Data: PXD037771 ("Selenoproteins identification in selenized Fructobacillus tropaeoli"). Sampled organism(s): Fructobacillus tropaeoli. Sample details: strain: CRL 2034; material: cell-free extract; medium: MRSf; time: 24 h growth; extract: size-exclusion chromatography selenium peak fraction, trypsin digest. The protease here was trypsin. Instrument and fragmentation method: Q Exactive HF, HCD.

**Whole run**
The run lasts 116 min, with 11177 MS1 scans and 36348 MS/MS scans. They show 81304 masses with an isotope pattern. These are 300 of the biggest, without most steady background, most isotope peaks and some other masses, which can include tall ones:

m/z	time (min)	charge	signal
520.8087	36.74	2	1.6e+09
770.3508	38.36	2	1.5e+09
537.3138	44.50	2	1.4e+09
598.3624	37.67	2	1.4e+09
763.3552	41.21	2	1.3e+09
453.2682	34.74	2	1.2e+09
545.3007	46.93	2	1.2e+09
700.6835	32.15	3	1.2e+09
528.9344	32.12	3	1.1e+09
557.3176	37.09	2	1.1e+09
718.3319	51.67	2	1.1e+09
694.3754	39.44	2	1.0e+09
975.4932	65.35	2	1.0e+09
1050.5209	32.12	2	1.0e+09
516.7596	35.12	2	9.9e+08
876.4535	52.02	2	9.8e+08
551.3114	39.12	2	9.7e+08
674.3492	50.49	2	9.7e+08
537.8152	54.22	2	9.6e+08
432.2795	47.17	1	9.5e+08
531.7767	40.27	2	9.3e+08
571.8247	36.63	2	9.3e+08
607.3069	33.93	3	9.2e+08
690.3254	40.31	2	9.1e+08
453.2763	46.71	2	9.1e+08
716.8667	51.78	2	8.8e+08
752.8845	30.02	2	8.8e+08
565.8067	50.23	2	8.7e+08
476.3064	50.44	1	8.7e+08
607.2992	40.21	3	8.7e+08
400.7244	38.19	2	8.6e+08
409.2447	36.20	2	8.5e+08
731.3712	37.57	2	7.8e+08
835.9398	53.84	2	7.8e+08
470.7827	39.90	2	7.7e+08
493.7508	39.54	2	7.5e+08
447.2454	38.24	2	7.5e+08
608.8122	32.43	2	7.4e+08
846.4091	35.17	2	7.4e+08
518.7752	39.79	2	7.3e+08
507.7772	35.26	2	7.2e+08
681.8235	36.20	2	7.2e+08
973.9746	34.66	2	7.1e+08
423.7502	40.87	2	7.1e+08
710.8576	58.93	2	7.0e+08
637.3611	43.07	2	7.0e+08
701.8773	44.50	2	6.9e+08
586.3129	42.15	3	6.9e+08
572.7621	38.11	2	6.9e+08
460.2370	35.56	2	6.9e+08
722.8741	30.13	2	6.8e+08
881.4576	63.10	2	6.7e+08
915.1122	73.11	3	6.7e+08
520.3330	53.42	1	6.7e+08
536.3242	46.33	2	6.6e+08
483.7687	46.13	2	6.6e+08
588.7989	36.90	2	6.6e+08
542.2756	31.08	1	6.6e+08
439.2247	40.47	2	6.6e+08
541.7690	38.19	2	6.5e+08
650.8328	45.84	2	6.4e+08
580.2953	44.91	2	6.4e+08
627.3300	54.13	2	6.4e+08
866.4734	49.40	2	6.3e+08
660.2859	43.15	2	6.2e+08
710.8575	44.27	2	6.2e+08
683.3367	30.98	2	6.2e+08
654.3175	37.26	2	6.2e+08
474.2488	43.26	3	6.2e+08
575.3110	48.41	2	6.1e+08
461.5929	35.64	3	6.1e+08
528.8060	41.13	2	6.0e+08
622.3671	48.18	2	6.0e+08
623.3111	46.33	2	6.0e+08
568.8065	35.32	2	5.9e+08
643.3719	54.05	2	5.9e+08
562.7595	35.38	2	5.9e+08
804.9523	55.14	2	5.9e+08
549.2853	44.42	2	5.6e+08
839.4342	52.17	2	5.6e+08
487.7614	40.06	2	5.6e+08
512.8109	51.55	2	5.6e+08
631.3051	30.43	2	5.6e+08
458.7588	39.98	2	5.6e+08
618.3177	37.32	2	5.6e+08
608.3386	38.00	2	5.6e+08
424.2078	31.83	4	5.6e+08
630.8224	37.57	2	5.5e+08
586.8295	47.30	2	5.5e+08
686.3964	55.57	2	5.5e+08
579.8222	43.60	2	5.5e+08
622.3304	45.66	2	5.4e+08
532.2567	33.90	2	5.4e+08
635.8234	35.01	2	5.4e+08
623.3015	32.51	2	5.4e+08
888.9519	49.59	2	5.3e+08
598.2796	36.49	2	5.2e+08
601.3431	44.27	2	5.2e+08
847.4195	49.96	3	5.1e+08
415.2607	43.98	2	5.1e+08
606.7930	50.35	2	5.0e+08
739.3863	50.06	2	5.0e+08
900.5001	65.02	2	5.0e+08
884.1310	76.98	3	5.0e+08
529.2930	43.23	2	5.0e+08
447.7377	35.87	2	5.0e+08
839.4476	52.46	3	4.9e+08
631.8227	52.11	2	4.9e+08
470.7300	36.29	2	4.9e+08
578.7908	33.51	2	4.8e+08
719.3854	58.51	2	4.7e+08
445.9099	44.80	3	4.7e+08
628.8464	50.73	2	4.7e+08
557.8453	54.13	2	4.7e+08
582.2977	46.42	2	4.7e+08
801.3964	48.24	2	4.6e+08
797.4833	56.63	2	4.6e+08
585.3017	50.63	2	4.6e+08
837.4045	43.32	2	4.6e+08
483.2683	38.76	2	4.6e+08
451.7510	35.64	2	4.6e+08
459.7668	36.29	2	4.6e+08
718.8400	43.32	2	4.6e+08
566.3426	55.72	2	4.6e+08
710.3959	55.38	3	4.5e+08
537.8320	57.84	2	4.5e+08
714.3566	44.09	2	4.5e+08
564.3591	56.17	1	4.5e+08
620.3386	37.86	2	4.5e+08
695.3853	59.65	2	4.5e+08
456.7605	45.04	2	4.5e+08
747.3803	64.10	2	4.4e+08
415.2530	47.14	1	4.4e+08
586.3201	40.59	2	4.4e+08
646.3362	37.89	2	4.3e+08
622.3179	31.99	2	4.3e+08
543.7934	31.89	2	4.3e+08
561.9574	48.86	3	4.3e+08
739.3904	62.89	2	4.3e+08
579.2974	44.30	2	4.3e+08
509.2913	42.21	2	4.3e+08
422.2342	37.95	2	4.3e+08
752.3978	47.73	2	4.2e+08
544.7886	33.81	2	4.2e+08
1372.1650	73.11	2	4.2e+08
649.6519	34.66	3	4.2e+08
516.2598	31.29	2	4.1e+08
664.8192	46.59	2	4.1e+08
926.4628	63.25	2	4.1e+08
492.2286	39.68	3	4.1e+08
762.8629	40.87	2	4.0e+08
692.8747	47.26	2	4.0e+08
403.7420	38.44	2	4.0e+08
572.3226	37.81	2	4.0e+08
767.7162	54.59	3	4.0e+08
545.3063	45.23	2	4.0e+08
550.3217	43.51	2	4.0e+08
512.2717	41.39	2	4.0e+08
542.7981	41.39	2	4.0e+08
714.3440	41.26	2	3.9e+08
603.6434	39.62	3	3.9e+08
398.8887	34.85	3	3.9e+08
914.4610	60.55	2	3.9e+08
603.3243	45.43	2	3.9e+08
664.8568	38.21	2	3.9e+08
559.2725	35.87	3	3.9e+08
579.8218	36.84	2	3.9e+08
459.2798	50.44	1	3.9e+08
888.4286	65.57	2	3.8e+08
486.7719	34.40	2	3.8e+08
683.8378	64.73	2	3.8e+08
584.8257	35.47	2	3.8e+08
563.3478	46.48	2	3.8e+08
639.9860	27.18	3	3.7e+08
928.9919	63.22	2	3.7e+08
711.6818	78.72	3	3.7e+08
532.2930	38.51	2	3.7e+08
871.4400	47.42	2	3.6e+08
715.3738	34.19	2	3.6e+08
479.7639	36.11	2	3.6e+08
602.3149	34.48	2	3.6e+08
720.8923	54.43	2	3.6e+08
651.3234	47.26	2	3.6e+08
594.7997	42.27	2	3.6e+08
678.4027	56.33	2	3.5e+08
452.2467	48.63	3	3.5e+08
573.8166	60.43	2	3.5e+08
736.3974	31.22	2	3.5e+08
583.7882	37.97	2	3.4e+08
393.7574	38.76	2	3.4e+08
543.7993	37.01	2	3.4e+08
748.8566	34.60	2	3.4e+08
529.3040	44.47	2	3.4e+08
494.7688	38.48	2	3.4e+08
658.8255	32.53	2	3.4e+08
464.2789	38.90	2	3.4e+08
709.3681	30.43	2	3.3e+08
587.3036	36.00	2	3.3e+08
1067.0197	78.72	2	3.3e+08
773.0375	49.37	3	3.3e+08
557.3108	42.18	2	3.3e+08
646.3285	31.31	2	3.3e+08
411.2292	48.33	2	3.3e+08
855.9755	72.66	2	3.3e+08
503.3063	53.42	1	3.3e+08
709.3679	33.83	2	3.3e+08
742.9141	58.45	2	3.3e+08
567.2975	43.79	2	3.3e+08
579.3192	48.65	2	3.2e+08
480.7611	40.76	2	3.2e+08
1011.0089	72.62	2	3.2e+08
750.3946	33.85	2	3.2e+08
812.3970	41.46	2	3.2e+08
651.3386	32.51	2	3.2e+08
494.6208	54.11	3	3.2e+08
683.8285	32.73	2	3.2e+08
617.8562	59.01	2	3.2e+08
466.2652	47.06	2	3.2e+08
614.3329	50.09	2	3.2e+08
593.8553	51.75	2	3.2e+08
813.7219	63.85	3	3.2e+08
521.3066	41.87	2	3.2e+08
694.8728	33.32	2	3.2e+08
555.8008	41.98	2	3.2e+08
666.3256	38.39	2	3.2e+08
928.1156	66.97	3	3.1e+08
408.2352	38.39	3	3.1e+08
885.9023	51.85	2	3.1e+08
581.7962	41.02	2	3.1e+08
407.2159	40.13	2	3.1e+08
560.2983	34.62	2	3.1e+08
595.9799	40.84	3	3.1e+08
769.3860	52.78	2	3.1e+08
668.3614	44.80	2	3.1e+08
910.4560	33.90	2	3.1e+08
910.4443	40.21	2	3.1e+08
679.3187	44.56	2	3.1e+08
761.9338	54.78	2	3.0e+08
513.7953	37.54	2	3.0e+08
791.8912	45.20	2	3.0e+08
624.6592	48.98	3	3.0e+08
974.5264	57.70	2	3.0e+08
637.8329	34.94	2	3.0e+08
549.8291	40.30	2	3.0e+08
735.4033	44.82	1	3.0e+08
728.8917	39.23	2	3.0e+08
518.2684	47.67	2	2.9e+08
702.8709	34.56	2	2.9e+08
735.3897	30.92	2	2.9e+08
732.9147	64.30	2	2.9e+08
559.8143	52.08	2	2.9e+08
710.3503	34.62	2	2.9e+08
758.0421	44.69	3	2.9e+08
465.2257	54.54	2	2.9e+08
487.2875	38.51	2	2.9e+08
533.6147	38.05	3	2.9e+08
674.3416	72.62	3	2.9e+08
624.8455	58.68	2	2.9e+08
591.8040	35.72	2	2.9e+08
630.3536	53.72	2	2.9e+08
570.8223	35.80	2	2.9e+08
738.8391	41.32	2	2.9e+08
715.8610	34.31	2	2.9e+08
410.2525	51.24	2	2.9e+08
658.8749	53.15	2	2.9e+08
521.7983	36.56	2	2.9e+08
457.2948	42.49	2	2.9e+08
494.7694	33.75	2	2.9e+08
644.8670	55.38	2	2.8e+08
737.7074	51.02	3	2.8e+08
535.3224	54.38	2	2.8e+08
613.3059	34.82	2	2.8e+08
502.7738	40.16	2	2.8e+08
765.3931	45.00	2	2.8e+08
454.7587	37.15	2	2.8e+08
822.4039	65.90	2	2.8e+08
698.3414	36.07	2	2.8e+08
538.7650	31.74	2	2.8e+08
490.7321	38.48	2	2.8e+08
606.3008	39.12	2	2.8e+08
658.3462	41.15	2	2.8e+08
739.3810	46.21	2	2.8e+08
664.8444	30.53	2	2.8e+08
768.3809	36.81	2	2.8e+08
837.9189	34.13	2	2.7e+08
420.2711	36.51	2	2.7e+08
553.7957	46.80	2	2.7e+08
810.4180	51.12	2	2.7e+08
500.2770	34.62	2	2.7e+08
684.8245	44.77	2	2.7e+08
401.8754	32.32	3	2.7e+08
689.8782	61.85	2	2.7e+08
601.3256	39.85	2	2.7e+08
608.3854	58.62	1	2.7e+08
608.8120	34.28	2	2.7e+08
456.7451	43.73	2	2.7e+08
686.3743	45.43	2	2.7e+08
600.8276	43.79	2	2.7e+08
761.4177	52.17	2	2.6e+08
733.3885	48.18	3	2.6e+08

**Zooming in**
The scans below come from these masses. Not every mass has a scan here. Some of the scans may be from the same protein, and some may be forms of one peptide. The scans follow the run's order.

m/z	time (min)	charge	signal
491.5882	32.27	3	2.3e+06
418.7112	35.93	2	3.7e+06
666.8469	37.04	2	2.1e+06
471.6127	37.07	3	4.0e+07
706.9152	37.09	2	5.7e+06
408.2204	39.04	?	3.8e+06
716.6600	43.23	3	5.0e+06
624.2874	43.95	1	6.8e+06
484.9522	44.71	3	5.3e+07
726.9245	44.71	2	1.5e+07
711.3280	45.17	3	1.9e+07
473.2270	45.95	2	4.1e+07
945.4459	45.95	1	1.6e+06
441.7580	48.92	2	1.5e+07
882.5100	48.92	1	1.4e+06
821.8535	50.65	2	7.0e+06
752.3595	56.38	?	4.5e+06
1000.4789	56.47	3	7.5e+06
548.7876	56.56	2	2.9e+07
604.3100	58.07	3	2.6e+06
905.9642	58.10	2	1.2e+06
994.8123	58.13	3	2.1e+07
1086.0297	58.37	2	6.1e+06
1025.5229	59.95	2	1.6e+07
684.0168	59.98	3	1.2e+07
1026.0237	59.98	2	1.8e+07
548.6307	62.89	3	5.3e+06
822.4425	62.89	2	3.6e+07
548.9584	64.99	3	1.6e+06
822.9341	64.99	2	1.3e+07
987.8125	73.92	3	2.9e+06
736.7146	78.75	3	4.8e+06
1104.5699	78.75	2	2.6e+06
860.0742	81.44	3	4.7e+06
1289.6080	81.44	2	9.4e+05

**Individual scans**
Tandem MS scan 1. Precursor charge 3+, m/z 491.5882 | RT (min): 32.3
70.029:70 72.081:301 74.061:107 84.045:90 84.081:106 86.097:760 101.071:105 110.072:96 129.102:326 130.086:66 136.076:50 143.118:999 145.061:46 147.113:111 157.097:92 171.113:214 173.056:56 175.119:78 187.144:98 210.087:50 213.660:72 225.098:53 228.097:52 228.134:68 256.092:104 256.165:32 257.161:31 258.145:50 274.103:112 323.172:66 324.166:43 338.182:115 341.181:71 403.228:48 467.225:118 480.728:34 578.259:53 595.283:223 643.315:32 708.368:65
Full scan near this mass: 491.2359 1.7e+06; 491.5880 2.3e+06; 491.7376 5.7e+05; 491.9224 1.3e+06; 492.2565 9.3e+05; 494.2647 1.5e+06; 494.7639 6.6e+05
Sequence: GLGVVSHYQEGAQK, 0.90
Protein: Phosphoglucosamine mutase (glmM, A0A3F3H258)
What each peak is: [(72.081, "imm V"), (74.061, "y_1++"), (84.045, "imm E-H2O"), (84.081, "imm K-NH3"), (86.097, "imm L/I"), (101.071, "imm Q"), (110.072, "imm H"), (129.102, "y_1-H2O"), (130.086, "y_1-NH3"), (136.076, "imm Y"), (143.118, "a_2"), (147.113, "y_1"), (157.097, "int GV"), (171.113, "b_2"), (225.098, "int SH"), (228.134, "b_3"), (256.165, "int GVV"), (257.161, "y_2-H2O"), (258.145, "y_2-NH3"), (324.166, "int VSH"), (403.228, "y_4"), (480.728, "y_8++"), (708.368, "y_13++")]

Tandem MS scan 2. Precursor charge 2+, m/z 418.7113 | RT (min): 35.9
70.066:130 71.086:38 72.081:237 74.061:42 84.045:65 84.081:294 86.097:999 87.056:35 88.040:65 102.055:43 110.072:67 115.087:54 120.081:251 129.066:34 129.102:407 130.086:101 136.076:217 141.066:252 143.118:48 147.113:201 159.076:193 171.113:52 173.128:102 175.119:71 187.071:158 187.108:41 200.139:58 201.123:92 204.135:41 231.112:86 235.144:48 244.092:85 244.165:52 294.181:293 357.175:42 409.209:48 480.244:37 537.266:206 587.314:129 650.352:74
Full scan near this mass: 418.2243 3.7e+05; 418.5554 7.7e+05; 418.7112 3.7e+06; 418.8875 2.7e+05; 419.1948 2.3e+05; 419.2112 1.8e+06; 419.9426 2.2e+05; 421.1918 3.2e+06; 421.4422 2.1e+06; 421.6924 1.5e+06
Sequence: ADLGADFK, 0.99
Protein: Phosphoglucosamine mutase (glmM, A0A3F3H258)
What each peak is: [(84.081, "imm K-NH3"), (86.097, "imm L/I"), (88.040, "imm D"), (120.081, "imm F"), (129.066, "int GA"), (129.102, "y_1-H2O"), (130.086, "y_1-NH3"), (143.118, "int LG-CO"), (147.113, "y_1"), (159.076, "a_2"), (171.113, "int LG"), (187.071, "b_2"), (244.092, "int GAD"), (294.181, "y_2"), (357.175, "b_4"), (409.209, "y_3"), (480.244, "y_4"), (537.266, "y_5"), (650.352, "y_6")]

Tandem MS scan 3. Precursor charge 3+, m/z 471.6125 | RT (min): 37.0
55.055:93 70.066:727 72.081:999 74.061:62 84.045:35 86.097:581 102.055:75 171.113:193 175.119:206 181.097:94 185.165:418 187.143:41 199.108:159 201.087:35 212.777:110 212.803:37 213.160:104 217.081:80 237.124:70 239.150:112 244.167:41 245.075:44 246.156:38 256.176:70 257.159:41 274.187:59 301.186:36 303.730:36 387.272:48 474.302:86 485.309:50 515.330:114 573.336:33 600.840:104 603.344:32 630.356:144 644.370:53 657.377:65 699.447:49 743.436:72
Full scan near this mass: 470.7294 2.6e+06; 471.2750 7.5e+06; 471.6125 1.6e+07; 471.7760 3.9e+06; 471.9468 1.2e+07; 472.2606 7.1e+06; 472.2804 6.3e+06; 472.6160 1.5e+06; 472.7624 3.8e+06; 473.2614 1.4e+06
Sequence: VLVRPSGTESIVR, 0.99
Protein: Phosphoglucosamine mutase (glmM, A0A3F3H258)
What each peak is: [(70.066, "imm P"), (72.081, "imm V"), (74.061, "imm T"), (84.045, "imm E-H2O"), (86.097, "imm L/I"), (102.055, "imm E"), (175.119, "y_1"), (185.165, "a_2"), (213.160, "b_2"), (217.081, "int ES"), (256.176, "y_2-H2O"), (257.159, "y_2-NH3"), (274.187, "y_2"), (387.272, "y_3"), (474.302, "y_4"), (600.840, "y_11++"), (603.344, "y_5"), (657.377, "y_12++")]

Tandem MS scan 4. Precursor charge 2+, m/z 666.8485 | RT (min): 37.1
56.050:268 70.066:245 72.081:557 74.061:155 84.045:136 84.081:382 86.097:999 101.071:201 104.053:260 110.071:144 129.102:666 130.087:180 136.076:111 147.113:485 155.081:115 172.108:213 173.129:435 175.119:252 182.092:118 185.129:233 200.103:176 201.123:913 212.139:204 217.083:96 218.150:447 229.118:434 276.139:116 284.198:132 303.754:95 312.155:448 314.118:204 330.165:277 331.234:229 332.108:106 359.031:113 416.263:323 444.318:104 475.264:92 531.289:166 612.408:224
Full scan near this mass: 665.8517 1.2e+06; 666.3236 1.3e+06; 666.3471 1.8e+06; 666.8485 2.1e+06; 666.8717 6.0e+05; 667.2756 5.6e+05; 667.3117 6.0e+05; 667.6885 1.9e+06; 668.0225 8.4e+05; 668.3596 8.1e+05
Sequence: QAMM[+15.9949]QNPALLAK at M+1, 0.98
Protein: Phosphoglucosamine mutase (glmM, A0A3F3H258)
What each peak is: [(70.066, "imm P"), (84.045, "imm Q-NH3"), (84.081, "imm K-NH3"), (86.097, "imm L/I"), (101.071, "a_1"), (104.053, "imm M"), (129.102, "y_1-H2O"), (130.087, "y_1-NH3"), (147.113, "y_1"), (172.108, "a_2"), (182.092, "b_2-H2O"), (185.129, "int AL"), (200.103, "b_2"), (201.123, "y_2-NH3"), (218.150, "y_2"), (314.118, "b_3-NH3"), (331.234, "y_3"), (444.318, "y_4"), (612.408, "y_6")]

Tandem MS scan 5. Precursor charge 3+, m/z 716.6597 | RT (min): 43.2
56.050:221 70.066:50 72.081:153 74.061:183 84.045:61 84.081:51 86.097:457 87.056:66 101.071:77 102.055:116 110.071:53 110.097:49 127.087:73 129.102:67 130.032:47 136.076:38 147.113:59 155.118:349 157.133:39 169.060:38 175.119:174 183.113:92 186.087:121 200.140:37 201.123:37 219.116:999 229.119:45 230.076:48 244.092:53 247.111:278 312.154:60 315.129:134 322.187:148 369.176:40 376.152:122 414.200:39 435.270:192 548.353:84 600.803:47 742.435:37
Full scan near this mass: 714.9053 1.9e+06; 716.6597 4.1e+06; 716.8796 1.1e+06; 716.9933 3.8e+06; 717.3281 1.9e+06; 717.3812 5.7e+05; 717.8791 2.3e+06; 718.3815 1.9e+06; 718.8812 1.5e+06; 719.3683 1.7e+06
Sequence: M[+15.9949]VEDDDNLGGEQSGHIIFR, 0.90
Protein: Phosphoglucosamine mutase (glmM, A0A3F3H258)
What each peak is: [(72.081, "imm V"), (84.045, "imm E-H2O"), (86.097, "imm L/I"), (87.056, "imm N"), (101.071, "imm Q"), (102.055, "imm E"), (110.071, "imm H"), (175.119, "y_1"), (183.113, "b_2-CH4SO"), (201.123, "int VE-CO"), (219.116, "a_2"), (229.119, "int VE"), (230.076, "int DN"), (244.092, "int GGE"), (247.111, "b_2"), (312.154, "b_3-CH4SO"), (315.129, "int GEQ"), (322.187, "y_2"), (376.152, "b_3"), (435.270, "y_3"), (548.353, "y_4"), (600.803, "y_11++"), (742.435, "y_6")]

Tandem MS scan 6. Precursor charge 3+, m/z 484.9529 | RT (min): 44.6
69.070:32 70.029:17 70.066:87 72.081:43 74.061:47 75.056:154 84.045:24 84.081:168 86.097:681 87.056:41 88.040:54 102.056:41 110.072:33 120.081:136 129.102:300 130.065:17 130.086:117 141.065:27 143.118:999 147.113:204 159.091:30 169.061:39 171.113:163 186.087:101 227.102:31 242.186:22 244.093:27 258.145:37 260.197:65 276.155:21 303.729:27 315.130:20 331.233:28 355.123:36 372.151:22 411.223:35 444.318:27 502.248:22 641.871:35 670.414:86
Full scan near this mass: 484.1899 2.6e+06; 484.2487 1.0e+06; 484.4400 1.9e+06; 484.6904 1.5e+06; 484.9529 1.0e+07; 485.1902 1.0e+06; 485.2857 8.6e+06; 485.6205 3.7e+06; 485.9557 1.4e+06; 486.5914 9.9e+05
Sequence: GIANEGLKPELALK, 0.90
Protein: Phosphoglucosamine mutase (glmM, A0A3F3H258)
What each peak is: [(70.066, "imm P"), (74.061, "y_1++"), (84.045, "imm E-H2O"), (84.081, "imm K-NH3"), (86.097, "imm L/I"), (87.056, "imm N"), (102.056, "imm E"), (129.102, "y_1-H2O"), (130.086, "y_1-NH3"), (143.118, "a_2"), (147.113, "y_1"), (171.113, "b_2"), (186.087, "int AN"), (227.102, "int PE"), (242.186, "y_2-H2O"), (244.093, "int NE"), (260.197, "y_2"), (315.130, "int ANE"), (331.233, "y_3"), (372.151, "int ANEG"), (411.223, "int PELA"), (444.318, "y_4"), (641.871, "y_12++"), (670.414, "y_6")]

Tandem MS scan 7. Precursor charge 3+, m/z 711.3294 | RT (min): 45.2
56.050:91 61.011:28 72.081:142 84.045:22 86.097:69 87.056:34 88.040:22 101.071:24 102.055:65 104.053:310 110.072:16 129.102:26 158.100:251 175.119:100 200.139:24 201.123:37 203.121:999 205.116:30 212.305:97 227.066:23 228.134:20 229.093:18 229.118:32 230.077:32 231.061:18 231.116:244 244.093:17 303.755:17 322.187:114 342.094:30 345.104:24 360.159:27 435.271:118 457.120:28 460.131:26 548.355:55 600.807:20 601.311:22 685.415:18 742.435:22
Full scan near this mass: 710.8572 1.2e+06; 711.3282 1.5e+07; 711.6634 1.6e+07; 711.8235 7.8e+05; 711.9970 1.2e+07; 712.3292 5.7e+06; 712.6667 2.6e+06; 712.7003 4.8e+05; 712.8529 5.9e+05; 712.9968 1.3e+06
Relative to scan 5, this peptide measures about 15.99 Da lighter. Shared peaks include scan 5's y_1, y_2, y_3, y_4, y_6 and y_11++. Shifted by that mass: that scan's b_2 to 231.116, b_3 to 360.159.
Sequence: MVEDDDNLGGEQSGHIIFR, 0.99
Protein: Phosphoglucosamine mutase (glmM, A0A3F3H258)
What each peak is: [(72.081, "imm V"), (84.045, "imm E-H2O"), (86.097, "imm L/I"), (87.056, "imm N"), (88.040, "imm D"), (101.071, "imm Q"), (102.055, "imm E"), (104.053, "imm M"), (110.072, "imm H"), (175.119, "y_1"), (200.139, "int NL-CO"), (201.123, "int VE-CO"), (203.121, "a_2"), (228.134, "int NL"), (229.118, "int VE"), (230.077, "int DN"), (231.061, "int DD"), (231.116, "b_2"), (244.093, "int GGE"), (322.187, "y_2"), (345.104, "int DDN"), (360.159, "b_3"), (435.271, "y_3"), (460.131, "int DDDN"), (548.355, "y_4"), (600.807, "y_11++"), (601.311, "y_11++ isotope"), (685.415, "y_5"), (742.435, "y_6")]

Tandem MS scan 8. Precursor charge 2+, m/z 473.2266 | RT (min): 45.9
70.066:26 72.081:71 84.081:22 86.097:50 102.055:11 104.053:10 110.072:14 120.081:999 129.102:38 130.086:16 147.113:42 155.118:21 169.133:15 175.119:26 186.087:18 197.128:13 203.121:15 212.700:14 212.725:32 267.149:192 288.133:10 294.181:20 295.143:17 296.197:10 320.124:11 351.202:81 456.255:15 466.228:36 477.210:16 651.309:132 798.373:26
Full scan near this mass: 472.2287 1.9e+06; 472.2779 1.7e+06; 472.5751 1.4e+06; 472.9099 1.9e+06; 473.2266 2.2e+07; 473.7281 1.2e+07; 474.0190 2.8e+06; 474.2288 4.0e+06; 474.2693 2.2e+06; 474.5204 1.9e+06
Sequence: FFGQDGFK, 0.99
Protein: Phosphoglucosamine mutase (glmM, A0A3F3H258)
What each peak is: [(84.081, "imm K-NH3"), (120.081, "imm F"), (129.102, "y_1-H2O"), (130.086, "y_1-NH3"), (147.113, "y_1"), (186.087, "int GQ"), (267.149, "a_2"), (294.181, "y_2"), (295.143, "b_2"), (320.124, "int DGF"), (351.202, "y_3"), (466.228, "y_4"), (651.309, "y_6"), (798.373, "y_7")]

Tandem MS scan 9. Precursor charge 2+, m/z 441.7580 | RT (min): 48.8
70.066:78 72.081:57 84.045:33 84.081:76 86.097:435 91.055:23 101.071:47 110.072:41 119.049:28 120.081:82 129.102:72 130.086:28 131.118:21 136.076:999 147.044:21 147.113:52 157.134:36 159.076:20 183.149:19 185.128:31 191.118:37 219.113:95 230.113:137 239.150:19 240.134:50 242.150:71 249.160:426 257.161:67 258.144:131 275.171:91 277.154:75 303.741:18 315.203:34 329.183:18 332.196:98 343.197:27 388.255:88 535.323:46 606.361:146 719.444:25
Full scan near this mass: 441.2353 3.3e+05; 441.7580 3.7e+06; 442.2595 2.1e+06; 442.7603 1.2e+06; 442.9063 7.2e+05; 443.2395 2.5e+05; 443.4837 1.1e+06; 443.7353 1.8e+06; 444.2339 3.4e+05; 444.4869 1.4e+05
Sequence: YLAFLQK, 0.99
Protein: Phosphoglucosamine mutase (glmM, A0A3F3H258)
What each peak is: [(84.045, "imm Q-NH3"), (84.081, "imm K-NH3"), (86.097, "imm L/I"), (101.071, "imm Q"), (120.081, "imm F"), (129.102, "y_1-H2O"), (130.086, "y_1-NH3"), (136.076, "imm Y"), (147.113, "y_1"), (157.134, "int LA-CO"), (185.128, "int LA"), (191.118, "int AF-CO"), (219.113, "int AF"), (242.150, "int LQ"), (249.160, "a_2"), (257.161, "y_2-H2O"), (258.144, "y_2-NH3"), (275.171, "y_2"), (277.154, "b_2"), (332.196, "int LAF"), (388.255, "y_3"), (535.323, "y_4"), (606.361, "y_5"), (719.444, "y_6")]

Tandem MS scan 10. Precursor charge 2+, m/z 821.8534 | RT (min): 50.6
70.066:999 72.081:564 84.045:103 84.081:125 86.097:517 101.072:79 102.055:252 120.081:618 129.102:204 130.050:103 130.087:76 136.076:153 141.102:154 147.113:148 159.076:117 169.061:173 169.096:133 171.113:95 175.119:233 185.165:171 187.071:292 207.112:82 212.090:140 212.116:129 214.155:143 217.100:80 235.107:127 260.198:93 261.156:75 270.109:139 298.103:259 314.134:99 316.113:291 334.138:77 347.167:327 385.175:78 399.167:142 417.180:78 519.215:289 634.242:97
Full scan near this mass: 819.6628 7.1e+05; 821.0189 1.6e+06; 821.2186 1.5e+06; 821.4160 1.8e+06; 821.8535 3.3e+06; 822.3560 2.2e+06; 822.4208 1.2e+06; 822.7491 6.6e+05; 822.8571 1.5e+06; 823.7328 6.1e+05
Sequence: EGEFSAGLAFDGDGDR, 0.90
Protein: Phosphoglucosamine mutase (glmM, A0A3F3H258)
What each peak is: [(84.045, "imm E-H2O"), (86.097, "imm L/I"), (102.055, "a_1"), (120.081, "imm F"), (159.076, "a_2"), (169.061, "b_2-H2O"), (171.113, "int GL"), (175.119, "y_1"), (187.071, "b_2"), (207.112, "int FS-CO"), (235.107, "int FS"), (298.103, "b_3-H2O"), (316.113, "b_3"), (334.138, "int GEF"), (347.167, "y_3"), (519.215, "y_5"), (634.242, "y_6")]

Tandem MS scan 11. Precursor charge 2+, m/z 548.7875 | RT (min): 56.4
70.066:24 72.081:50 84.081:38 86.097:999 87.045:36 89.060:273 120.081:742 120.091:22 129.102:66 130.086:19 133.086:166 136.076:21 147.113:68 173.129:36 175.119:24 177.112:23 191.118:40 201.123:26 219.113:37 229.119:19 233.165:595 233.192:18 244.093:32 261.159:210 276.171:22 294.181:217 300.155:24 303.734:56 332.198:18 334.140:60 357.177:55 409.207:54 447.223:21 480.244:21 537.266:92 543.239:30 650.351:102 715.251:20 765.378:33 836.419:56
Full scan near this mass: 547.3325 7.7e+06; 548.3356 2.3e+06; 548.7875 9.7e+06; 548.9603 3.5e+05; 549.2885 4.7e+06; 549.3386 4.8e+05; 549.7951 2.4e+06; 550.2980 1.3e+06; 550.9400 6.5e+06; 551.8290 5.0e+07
Against scan 2, the neutral mass is about 260.15 Da heavier. The peaks in common include that scan's y_1, y_2, y_3, y_4, y_5 and y_6. Moved by the same mass: that scan's b_2 to 447.223 (b_4 here).
Sequence: LFADLGADFK, 0.99
Protein: Phosphoglucosamine mutase (glmM, A0A3F3H258)
What each peak is: [(84.081, "imm K-NH3"), (86.097, "imm L/I"), (120.081, "imm F"), (129.102, "y_1-H2O"), (130.086, "y_1-NH3"), (147.113, "y_1"), (191.118, "int FA-CO"), (201.123, "int DL-CO"), (219.113, "int FA"), (229.119, "int DL"), (233.165, "a_2"), (244.093, "int GAD"), (261.159, "b_2"), (276.171, "y_2-H2O"), (294.181, "y_2"), (300.155, "int ADL"), (332.198, "b_3"), (334.140, "int FAD"), (357.177, "int ADLG"), (409.207, "y_3"), (447.223, "b_4"), (480.244, "y_4"), (537.266, "y_5"), (650.351, "y_6"), (765.378, "y_7"), (836.419, "y_8")]

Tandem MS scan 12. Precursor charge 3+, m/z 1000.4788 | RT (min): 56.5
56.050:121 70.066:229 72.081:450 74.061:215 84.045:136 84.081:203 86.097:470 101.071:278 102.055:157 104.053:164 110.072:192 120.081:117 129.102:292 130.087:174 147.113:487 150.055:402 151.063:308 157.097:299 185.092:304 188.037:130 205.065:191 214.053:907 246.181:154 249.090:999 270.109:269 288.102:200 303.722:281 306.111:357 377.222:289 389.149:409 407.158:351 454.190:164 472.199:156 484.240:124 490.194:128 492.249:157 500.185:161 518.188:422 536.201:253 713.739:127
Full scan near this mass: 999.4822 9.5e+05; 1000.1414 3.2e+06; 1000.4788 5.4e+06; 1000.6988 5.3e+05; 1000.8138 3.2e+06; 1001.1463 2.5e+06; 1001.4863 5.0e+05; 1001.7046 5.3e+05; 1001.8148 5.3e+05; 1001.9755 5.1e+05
Sequence: TM[+15.9949]GTEPDGLNINDQVGSTHPEALIDMVK at M+1, 0.90
Protein: Phosphoglucosamine mutase (glmM, A0A3F3H258)
What each peak is: [(70.066, "imm P"), (72.081, "imm V"), (74.061, "y_1++"), (84.045, "imm E-H2O"), (84.081, "imm K-NH3"), (86.097, "imm L/I"), (101.071, "imm Q"), (102.055, "imm E"), (104.053, "imm M"), (110.072, "imm H"), (129.102, "y_1-H2O"), (130.087, "y_1-NH3"), (147.113, "y_1"), (157.097, "int VG"), (185.092, "b_2-CH4SO"), (205.065, "int M[+15.9949]G"), (246.181, "y_2"), (249.090, "b_2"), (270.109, "int PDG"), (288.102, "b_3-H2O"), (306.111, "b_3"), (377.222, "y_3"), (389.149, "b_4-H2O"), (407.158, "b_4"), (492.249, "y_4"), (518.188, "b_5-H2O"), (536.201, "b_5")]

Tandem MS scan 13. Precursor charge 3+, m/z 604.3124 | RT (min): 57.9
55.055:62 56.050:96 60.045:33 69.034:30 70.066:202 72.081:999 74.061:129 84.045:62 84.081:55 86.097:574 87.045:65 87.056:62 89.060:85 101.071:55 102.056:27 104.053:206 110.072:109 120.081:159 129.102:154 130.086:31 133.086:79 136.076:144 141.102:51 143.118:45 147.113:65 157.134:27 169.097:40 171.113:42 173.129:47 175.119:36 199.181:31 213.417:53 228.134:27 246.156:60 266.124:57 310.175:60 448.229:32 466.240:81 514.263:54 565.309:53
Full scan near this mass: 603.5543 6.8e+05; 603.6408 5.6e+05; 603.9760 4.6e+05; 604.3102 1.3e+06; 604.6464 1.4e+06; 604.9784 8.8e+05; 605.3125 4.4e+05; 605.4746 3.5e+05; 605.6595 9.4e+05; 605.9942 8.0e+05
Sequence: HQTVVSTVMSNIGFYK, 0.90
Protein: Phosphoglucosamine mutase (glmM, A0A3F3H258)
What each peak is: [(60.045, "imm S"), (72.081, "imm V"), (74.061, "y_1++"), (84.045, "imm Q-NH3"), (84.081, "imm K-NH3"), (86.097, "imm L/I"), (87.056, "imm N"), (101.071, "imm Q"), (104.053, "imm M"), (110.072, "imm H"), (120.081, "imm F"), (129.102, "y_1-H2O"), (130.086, "y_1-NH3"), (136.076, "imm Y"), (143.118, "int IG-CO"), (147.113, "y_1"), (171.113, "int IG"), (228.134, "int NI"), (266.124, "b_2"), (310.175, "y_2"), (448.229, "b_4-H2O"), (466.240, "b_4"), (514.263, "y_4"), (565.309, "b_5")]

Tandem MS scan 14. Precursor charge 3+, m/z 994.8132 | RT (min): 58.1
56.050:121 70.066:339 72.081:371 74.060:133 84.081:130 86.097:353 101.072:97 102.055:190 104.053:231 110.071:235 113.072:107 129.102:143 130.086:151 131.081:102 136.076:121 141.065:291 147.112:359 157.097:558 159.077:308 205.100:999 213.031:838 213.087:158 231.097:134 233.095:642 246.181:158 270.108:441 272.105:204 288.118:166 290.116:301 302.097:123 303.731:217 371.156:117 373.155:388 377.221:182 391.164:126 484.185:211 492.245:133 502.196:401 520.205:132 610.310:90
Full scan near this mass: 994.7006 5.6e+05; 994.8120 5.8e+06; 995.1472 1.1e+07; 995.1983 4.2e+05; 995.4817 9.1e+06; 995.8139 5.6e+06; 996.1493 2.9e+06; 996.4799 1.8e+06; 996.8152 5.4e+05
Sequence: TMGTEPDGLNINDQVGSTHPEALIDMVK, 0.90
Protein: Phosphoglucosamine mutase (glmM, A0A3F3H258)
What each peak is: [(70.066, "imm P"), (72.081, "imm V"), (74.060, "y_1++"), (84.081, "imm K-NH3"), (86.097, "imm L/I"), (101.072, "imm Q"), (102.055, "imm E"), (104.053, "imm M"), (110.071, "imm H"), (129.102, "y_1-H2O"), (130.086, "y_1-NH3"), (131.081, "int GT-CO"), (141.065, "int GT-H2O"), (147.112, "y_1"), (157.097, "int VG"), (159.077, "int GT"), (205.100, "a_2"), (213.087, "int PD"), (231.097, "int TE"), (233.095, "b_2"), (246.181, "y_2"), (270.108, "int PDG"), (272.105, "b_3-H2O"), (288.118, "int GTE"), (290.116, "b_3"), (373.155, "b_4-H2O"), (377.221, "y_3"), (391.164, "b_4"), (492.245, "y_4"), (502.196, "b_5-H2O"), (520.205, "b_5")]

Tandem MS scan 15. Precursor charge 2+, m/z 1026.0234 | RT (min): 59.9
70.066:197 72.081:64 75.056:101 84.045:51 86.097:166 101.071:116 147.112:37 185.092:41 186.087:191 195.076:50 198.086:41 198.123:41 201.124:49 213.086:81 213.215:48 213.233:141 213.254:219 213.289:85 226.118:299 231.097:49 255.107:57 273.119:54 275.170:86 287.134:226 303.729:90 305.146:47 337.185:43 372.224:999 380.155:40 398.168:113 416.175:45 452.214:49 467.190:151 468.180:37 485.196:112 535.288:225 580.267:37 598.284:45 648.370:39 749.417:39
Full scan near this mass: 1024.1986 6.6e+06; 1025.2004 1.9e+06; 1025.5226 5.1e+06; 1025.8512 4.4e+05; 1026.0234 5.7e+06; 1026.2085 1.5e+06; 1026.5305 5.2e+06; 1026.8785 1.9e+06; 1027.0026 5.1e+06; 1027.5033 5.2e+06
Sequence: ETGQSLSELAADVTLYPQK at M+1, 0.90
Protein: Phosphoglucosamine mutase (glmM, A0A3F3H258)
What each peak is: [(70.066, "imm P"), (72.081, "imm V"), (84.045, "imm E-H2O"), (86.097, "imm L/I"), (101.071, "imm Q"), (147.112, "y_1"), (186.087, "int GQ"), (198.123, "int PQ-CO"), (201.124, "int SL"), (213.086, "b_2-H2O"), (226.118, "int PQ"), (231.097, "b_2"), (255.107, "int GQS-H2O"), (273.119, "int GQS"), (275.170, "y_2"), (287.134, "int TGQ"), (372.224, "y_3"), (398.168, "b_4-H2O"), (416.175, "b_4"), (485.196, "b_5-H2O"), (535.288, "y_4"), (598.284, "b_6-H2O"), (648.370, "y_5"), (749.417, "y_6")]

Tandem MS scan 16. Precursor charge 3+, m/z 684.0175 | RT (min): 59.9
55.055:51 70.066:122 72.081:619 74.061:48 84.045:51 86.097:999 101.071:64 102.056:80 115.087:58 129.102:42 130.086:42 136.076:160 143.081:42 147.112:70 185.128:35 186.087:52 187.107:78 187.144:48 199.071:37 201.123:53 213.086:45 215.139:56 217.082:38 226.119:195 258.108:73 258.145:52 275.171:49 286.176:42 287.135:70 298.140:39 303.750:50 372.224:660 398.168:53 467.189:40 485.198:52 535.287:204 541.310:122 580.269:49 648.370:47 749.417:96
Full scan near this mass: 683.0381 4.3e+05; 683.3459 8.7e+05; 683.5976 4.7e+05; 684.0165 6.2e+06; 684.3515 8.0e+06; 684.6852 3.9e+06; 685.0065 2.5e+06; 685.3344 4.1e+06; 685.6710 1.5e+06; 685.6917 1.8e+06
Sequence: ETGQSLSELAADVTLYPQK, 0.90
Protein: Phosphoglucosamine mutase (glmM, A0A3F3H258)
What each peak is: [(70.066, "imm P"), (72.081, "imm V"), (74.061, "y_1++"), (84.045, "imm E-H2O"), (86.097, "imm L/I"), (101.071, "imm Q"), (102.056, "a_1"), (115.087, "int AA-CO"), (129.102, "y_1-H2O"), (130.086, "y_1-NH3"), (136.076, "imm Y"), (143.081, "int AA"), (147.112, "y_1"), (185.128, "int LA"), (186.087, "int GQ"), (187.144, "int TL-CO"), (199.071, "int SE-H2O"), (201.123, "int SL"), (213.086, "b_2-H2O"), (215.139, "int TL"), (217.082, "int SE"), (226.119, "int PQ"), (258.108, "int AAD"), (258.145, "y_2-NH3"), (275.171, "y_2"), (287.135, "int TGQ"), (372.224, "y_3"), (398.168, "b_4-H2O"), (485.198, "b_5-H2O"), (535.287, "y_4"), (648.370, "y_5"), (749.417, "y_6")]

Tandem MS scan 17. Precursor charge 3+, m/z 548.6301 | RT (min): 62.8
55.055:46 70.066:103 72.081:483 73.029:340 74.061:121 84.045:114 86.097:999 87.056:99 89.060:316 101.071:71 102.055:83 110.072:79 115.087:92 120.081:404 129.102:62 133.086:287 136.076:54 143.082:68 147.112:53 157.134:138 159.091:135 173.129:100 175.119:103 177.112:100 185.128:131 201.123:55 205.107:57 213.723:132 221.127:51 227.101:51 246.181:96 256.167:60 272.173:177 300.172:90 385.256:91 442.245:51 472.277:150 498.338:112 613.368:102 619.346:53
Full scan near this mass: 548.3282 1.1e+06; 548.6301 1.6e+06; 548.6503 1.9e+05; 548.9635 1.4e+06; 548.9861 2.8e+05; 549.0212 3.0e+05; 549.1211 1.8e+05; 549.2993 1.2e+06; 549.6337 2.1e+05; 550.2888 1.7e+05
Sequence: LALDGANGATFDLLPR, 0.90
Protein: Phosphoglucosamine mutase (glmM, A0A3F3H258)
What each peak is: [(70.066, "imm P"), (74.061, "imm T"), (86.097, "imm L/I"), (87.056, "imm N"), (120.081, "imm F"), (157.134, "a_2"), (175.119, "y_1"), (185.128, "b_2"), (272.173, "y_2"), (385.256, "y_3"), (498.338, "y_4"), (613.368, "y_5")]

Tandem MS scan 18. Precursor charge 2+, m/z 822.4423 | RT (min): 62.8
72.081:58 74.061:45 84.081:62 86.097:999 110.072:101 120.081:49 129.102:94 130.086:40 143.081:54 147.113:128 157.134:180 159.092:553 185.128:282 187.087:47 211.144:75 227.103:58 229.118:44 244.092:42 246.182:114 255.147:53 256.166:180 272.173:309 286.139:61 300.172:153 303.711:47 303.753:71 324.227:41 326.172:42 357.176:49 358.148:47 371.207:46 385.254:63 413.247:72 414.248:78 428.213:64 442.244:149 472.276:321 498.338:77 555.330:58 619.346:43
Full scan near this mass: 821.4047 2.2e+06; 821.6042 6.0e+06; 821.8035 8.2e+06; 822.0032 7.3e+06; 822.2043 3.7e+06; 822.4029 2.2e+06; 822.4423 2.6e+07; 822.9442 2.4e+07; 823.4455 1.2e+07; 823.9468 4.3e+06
The same neutral mass as scan 17, in a different charge state and at about the same time. The peaks in common include scan 17's b_2, y_2, y_3 and y_4.
Sequence: LALDGANGATFDLLPR, 0.90
Protein: Phosphoglucosamine mutase (glmM, A0A3F3H258)
What each peak is: [(74.061, "imm T"), (86.097, "imm L/I"), (120.081, "imm F"), (157.134, "a_2"), (185.128, "b_2"), (211.144, "int LP"), (229.118, "int LD"), (244.092, "int DGA"), (255.147, "y_2-NH3"), (272.173, "y_2"), (286.139, "int LDG"), (324.227, "int LLP"), (357.176, "int ALDG"), (385.254, "y_3"), (413.247, "b_4"), (498.338, "y_4")]

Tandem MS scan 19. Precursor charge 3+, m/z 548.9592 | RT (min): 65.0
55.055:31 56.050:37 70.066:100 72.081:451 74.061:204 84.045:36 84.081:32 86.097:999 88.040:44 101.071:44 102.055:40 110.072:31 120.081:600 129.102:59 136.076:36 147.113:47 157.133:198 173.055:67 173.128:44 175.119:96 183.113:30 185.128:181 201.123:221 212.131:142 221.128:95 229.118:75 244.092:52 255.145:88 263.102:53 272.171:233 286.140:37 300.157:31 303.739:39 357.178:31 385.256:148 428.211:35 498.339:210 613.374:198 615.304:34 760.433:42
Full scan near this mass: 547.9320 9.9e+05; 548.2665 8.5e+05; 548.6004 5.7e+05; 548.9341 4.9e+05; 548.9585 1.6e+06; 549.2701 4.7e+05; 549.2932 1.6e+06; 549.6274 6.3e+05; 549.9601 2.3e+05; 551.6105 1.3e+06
Compared with scan 18, this peptide measures about 0.99 Da heavier. Recurring here: that scan's b_2, y_2, y_3 and y_4.
Sequence: LALDGAN[+0.9840]GATFDLLPR, 0.90
Protein: Phosphoglucosamine mutase (glmM, A0A3F3H258)
What each peak is: [(70.066, "imm P"), (74.061, "imm T"), (86.097, "imm L/I"), (88.040, "imm D"), (120.081, "imm F"), (157.133, "a_2"), (173.055, "int DG"), (175.119, "y_1"), (185.128, "b_2"), (201.123, "int LD-CO"), (229.118, "int LD"), (244.092, "int DGA"), (255.145, "y_2-NH3"), (263.102, "int FD"), (272.171, "y_2"), (286.140, "int LDG"), (300.157, "int ALD"), (357.178, "int ALDG"), (385.256, "y_3"), (498.339, "y_4"), (760.433, "y_6")]

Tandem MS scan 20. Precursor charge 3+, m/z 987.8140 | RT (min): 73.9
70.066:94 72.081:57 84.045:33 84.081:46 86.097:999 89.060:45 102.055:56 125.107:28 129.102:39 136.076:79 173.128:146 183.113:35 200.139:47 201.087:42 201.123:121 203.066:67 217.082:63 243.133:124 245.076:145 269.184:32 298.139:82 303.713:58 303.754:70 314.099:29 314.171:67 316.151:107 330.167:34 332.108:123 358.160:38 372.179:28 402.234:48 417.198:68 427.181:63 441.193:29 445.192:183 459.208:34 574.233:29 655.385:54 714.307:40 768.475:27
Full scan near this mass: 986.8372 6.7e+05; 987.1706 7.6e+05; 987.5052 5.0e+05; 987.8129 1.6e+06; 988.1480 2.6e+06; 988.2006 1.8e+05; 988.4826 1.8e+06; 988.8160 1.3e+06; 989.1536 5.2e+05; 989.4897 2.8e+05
Sequence: LSDELESEIEALLDGDGYEDLPRPSAK, 0.60; alternatively another sequence or form, 0.40
Protein: Phosphoglucosamine mutase (glmM, A0A3F3H258), if the peptide is right
What each peak is: [(70.066, "imm P"), (84.045, "imm E-H2O"), (84.081, "imm K-NH3"), (86.097, "imm L/I"), (102.055, "imm E"), (129.102, "y_1-H2O"), (136.076, "imm Y"), (173.128, "a_2"), (183.113, "b_2-H2O"), (200.139, "y_2-H2O"), (201.087, "int EA"), (201.123, "b_2"), (203.066, "int SD"), (217.082, "int ES"), (243.133, "int EL"), (245.076, "int DE"), (298.139, "b_3-H2O"), (314.099, "int SDE-H2O"), (314.171, "int IEA"), (316.151, "b_3"), (330.167, "int LES"), (332.108, "int SDE"), (358.160, "int DEL"), (372.179, "int ELE"), (402.234, "y_4"), (417.198, "a_4"), (427.181, "b_4-H2O"), (445.192, "b_4"), (459.208, "int ELES"), (655.385, "y_6"), (768.475, "y_7")]

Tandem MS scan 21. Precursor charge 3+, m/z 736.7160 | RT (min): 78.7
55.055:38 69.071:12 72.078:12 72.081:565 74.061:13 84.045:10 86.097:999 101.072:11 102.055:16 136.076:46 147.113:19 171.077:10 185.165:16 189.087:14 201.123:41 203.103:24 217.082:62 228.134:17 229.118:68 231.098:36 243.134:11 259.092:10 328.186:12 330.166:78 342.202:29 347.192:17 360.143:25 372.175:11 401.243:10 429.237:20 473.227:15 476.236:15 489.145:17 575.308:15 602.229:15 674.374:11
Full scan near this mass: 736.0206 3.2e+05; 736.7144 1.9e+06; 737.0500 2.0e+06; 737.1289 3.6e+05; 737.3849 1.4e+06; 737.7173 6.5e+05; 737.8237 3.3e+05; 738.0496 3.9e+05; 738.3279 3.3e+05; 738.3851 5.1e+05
Sequence: TEELVSAYVDSIVQVVEAEK, 0.90
Protein: Phosphoglucosamine mutase (glmM, A0A3F3H258)
What each peak is: [(72.081, "imm V"), (74.061, "y_1++"), (84.045, "imm E-H2O"), (86.097, "imm L/I"), (101.072, "imm Q"), (102.055, "imm E"), (136.076, "imm Y"), (147.113, "y_1"), (201.123, "int SI"), (203.103, "a_2"), (228.134, "int VQ"), (229.118, "int VE"), (231.098, "b_2"), (243.134, "int EL"), (259.092, "int EE"), (328.186, "int VVE"), (330.166, "y_3-NH3"), (342.202, "int ELV"), (347.192, "y_3"), (360.143, "b_3"), (372.175, "int EEL"), (429.237, "int ELVS"), (473.227, "b_4"), (476.236, "y_4"), (575.308, "y_5"), (674.374, "y_6")]

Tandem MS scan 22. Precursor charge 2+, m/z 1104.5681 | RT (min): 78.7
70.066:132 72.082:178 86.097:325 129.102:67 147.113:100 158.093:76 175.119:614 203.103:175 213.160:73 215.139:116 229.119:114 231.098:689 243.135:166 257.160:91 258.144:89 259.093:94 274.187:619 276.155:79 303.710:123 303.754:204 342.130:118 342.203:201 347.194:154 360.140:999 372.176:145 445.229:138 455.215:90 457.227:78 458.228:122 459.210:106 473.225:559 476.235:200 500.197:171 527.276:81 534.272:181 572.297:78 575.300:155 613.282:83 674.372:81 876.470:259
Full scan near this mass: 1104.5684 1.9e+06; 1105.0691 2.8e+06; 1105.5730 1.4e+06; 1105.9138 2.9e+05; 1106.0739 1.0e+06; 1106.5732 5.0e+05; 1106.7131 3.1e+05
The same neutral mass as scan 21, in a different charge state and at about the same time. The peaks in common include scan 21's b_2, b_3, b_4, y_1, y_3, y_4, y_5 and y_6.
Sequence: TEELVSAYVDSIVQVVEAEK, 0.99
Protein: Phosphoglucosamine mutase (glmM, A0A3F3H258)
What each peak is: [(72.082, "imm V"), (86.097, "imm L/I"), (129.102, "y_1-H2O"), (147.113, "y_1"), (203.103, "a_2"), (213.160, "int LV"), (215.139, "int EL-CO"), (229.119, "int VE"), (231.098, "b_2"), (243.135, "int EL"), (258.144, "y_2-H2O"), (259.093, "int EE"), (276.155, "y_2"), (342.130, "b_3-H2O"), (342.203, "int ELV"), (347.194, "y_3"), (360.140, "b_3"), (372.176, "int EEL"), (445.229, "a_4"), (455.215, "b_4-H2O"), (458.228, "y_4-H2O"), (459.210, "y_4-NH3"), (473.225, "b_4"), (476.235, "y_4"), (572.297, "b_5"), (575.300, "y_5"), (674.372, "y_6")]

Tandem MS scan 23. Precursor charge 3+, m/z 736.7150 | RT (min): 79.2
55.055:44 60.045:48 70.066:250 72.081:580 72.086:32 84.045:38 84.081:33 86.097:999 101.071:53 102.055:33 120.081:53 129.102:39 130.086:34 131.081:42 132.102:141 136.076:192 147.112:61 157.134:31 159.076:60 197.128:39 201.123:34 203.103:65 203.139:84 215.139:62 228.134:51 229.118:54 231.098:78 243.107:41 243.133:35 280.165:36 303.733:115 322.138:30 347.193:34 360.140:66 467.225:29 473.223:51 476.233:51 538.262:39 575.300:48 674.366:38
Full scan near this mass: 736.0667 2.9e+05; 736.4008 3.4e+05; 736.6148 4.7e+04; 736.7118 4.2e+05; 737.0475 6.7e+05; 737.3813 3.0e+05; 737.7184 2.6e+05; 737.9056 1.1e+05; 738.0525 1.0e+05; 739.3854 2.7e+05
Same neutral mass as scan 22, in a different charge state and at about the same time. Recurring here: that scan's b_2, b_3, b_4, y_1, y_3, y_4, y_5 and y_6.
Sequence: TEELVSAYVDSIVQVVEAEK, 0.90
Protein: Phosphoglucosamine mutase (glmM, A0A3F3H258)
What each peak is: [(60.045, "imm S"), (72.081, "imm V"), (84.045, "imm E-H2O"), (84.081, "imm K-NH3"), (86.097, "imm L/I"), (101.071, "imm Q"), (102.055, "imm E"), (129.102, "y_1-H2O"), (130.086, "y_1-NH3"), (131.081, "int SA-CO"), (136.076, "imm Y"), (147.112, "y_1"), (159.076, "int SA"), (201.123, "int SI"), (203.103, "a_2"), (215.139, "int EL-CO"), (228.134, "int VQ"), (229.118, "int VE"), (231.098, "b_2"), (243.133, "int EL"), (322.138, "int SAY"), (347.193, "y_3"), (360.140, "b_3"), (473.223, "b_4"), (476.233, "y_4"), (575.300, "y_5"), (674.366, "y_6")]

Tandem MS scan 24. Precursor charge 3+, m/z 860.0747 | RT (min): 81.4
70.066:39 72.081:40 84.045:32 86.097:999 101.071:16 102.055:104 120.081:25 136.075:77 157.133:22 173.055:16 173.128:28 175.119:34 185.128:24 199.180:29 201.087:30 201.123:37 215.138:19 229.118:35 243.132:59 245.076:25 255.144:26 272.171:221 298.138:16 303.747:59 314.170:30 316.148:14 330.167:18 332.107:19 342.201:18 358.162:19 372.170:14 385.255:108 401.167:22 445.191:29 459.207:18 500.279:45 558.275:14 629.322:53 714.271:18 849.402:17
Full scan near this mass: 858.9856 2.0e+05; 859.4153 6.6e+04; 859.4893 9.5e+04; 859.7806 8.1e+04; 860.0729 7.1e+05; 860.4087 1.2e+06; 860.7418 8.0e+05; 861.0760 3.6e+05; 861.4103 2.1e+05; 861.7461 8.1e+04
Sequence: LSDELESEIEALLDGDGYEDLPR, 0.90
Protein: Phosphoglucosamine mutase (glmM, A0A3F3H258)
What each peak is: [(70.066, "imm P"), (84.045, "imm E-H2O"), (86.097, "imm L/I"), (102.055, "imm E"), (136.075, "imm Y"), (157.133, "int AL-CO"), (173.055, "int DG"), (173.128, "a_2"), (175.119, "y_1"), (185.128, "int AL"), (201.087, "int EA"), (201.123, "b_2"), (215.138, "int EL-CO"), (229.118, "int LD"), (243.132, "int EL"), (245.076, "int DE"), (255.144, "y_2-NH3"), (272.171, "y_2"), (298.138, "b_3-H2O"), (314.170, "int IEA"), (316.148, "b_3"), (330.167, "int LES"), (332.107, "int SDE"), (342.201, "int LLD"), (358.162, "int DEL"), (385.255, "y_3"), (401.167, "int LDGD"), (445.191, "b_4"), (459.207, "int ELES"), (500.279, "y_4"), (558.275, "b_5"), (629.322, "y_5"), (849.402, "y_7")]

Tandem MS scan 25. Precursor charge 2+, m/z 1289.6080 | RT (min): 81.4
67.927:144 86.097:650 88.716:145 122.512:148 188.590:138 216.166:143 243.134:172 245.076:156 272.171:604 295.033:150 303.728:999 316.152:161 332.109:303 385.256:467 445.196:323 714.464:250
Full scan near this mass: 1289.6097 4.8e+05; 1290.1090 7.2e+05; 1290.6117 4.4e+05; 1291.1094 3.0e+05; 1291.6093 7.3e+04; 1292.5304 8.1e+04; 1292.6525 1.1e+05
The same neutral mass as scan 24, in a different charge state and at about the same time. Shared peaks include that scan's b_3, b_4, y_2 and y_3.
Sequence: LSDELESEIEALLDGDGYEDLPR, 0.55; alternatively another sequence or form, 0.45
Protein: Phosphoglucosamine mutase (glmM, A0A3F3H258), if the peptide is right
What each peak is: [(86.097, "imm L/I"), (243.134, "int EL"), (245.076, "int DE"), (272.171, "y_2"), (316.152, "b_3"), (332.109, "int SDE"), (385.256, "y_3"), (445.196, "b_4")]

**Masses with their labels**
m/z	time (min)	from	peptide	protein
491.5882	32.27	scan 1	GLGVVSHYQEGAQK	glmM
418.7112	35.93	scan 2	ADLGADFK	glmM
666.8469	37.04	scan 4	QAMM[+15.9949]QNPALLAK at M+1	glmM
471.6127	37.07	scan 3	VLVRPSGTESIVR	glmM
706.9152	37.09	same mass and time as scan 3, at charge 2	VLVRPSGTESIVR	glmM
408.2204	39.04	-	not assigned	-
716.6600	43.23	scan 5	M[+15.9949]VEDDDNLGGEQSGHIIFR	glmM
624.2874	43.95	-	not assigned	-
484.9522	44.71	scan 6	GIANEGLKPELALK	glmM
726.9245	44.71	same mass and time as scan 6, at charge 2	GIANEGLKPELALK	glmM
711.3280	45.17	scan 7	MVEDDDNLGGEQSGHIIFR	glmM
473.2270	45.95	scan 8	FFGQDGFK	glmM
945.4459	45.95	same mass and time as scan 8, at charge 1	FFGQDGFK	glmM
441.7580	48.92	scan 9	YLAFLQK	glmM
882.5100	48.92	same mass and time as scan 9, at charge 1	YLAFLQK	glmM
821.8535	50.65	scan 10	EGEFSAGLAFDGDGDR	glmM
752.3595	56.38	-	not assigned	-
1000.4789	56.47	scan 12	TM[+15.9949]GTEPDGLNINDQVGSTHPEALIDMVK at M+1	glmM
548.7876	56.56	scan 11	LFADLGADFK	glmM
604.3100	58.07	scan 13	HQTVVSTVMSNIGFYK	glmM
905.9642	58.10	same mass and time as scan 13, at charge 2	HQTVVSTVMSNIGFYK	glmM
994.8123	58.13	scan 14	TMGTEPDGLNINDQVGSTHPEALIDMVK	glmM
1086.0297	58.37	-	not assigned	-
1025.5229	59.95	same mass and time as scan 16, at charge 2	ETGQSLSELAADVTLYPQK	glmM
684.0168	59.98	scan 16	ETGQSLSELAADVTLYPQK	glmM
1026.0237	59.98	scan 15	ETGQSLSELAADVTLYPQK at M+1	glmM
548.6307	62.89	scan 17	LALDGANGATFDLLPR	glmM
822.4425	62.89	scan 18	LALDGANGATFDLLPR	glmM
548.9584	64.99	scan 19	LALDGAN[+0.9840]GATFDLLPR	glmM
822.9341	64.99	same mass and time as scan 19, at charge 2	LALDGAN[+0.9840]GATFDLLPR	glmM
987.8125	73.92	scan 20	LSDELESEIEALLDGDGYEDLPRPSAK (uncertain)	glmM, if the peptide is right
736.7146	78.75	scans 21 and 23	TEELVSAYVDSIVQVVEAEK	glmM
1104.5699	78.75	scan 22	TEELVSAYVDSIVQVVEAEK	glmM
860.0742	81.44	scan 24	LSDELESEIEALLDGDGYEDLPR	glmM
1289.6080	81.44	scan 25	LSDELESEIEALLDGDGYEDLPR (uncertain)	glmM, if the peptide is right

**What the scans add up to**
- Scans 1, 2, 3, 4, 5, 6, 7, 8, 9, 10, 11, 12, 13, 14, 15, 16, 17, 18, 19, 21, 22, 23 and 24: 16 peptides of Phosphoglucosamine mutase (glmM, A0A3F3H258). These scans cover residues 16-29, 119-149, 154-174, 185-254, 286-301, 324-342, 363-381, 391-402, 416-428 and 435-454 of its 454 residues. Scans 20 and 25 may belong here too.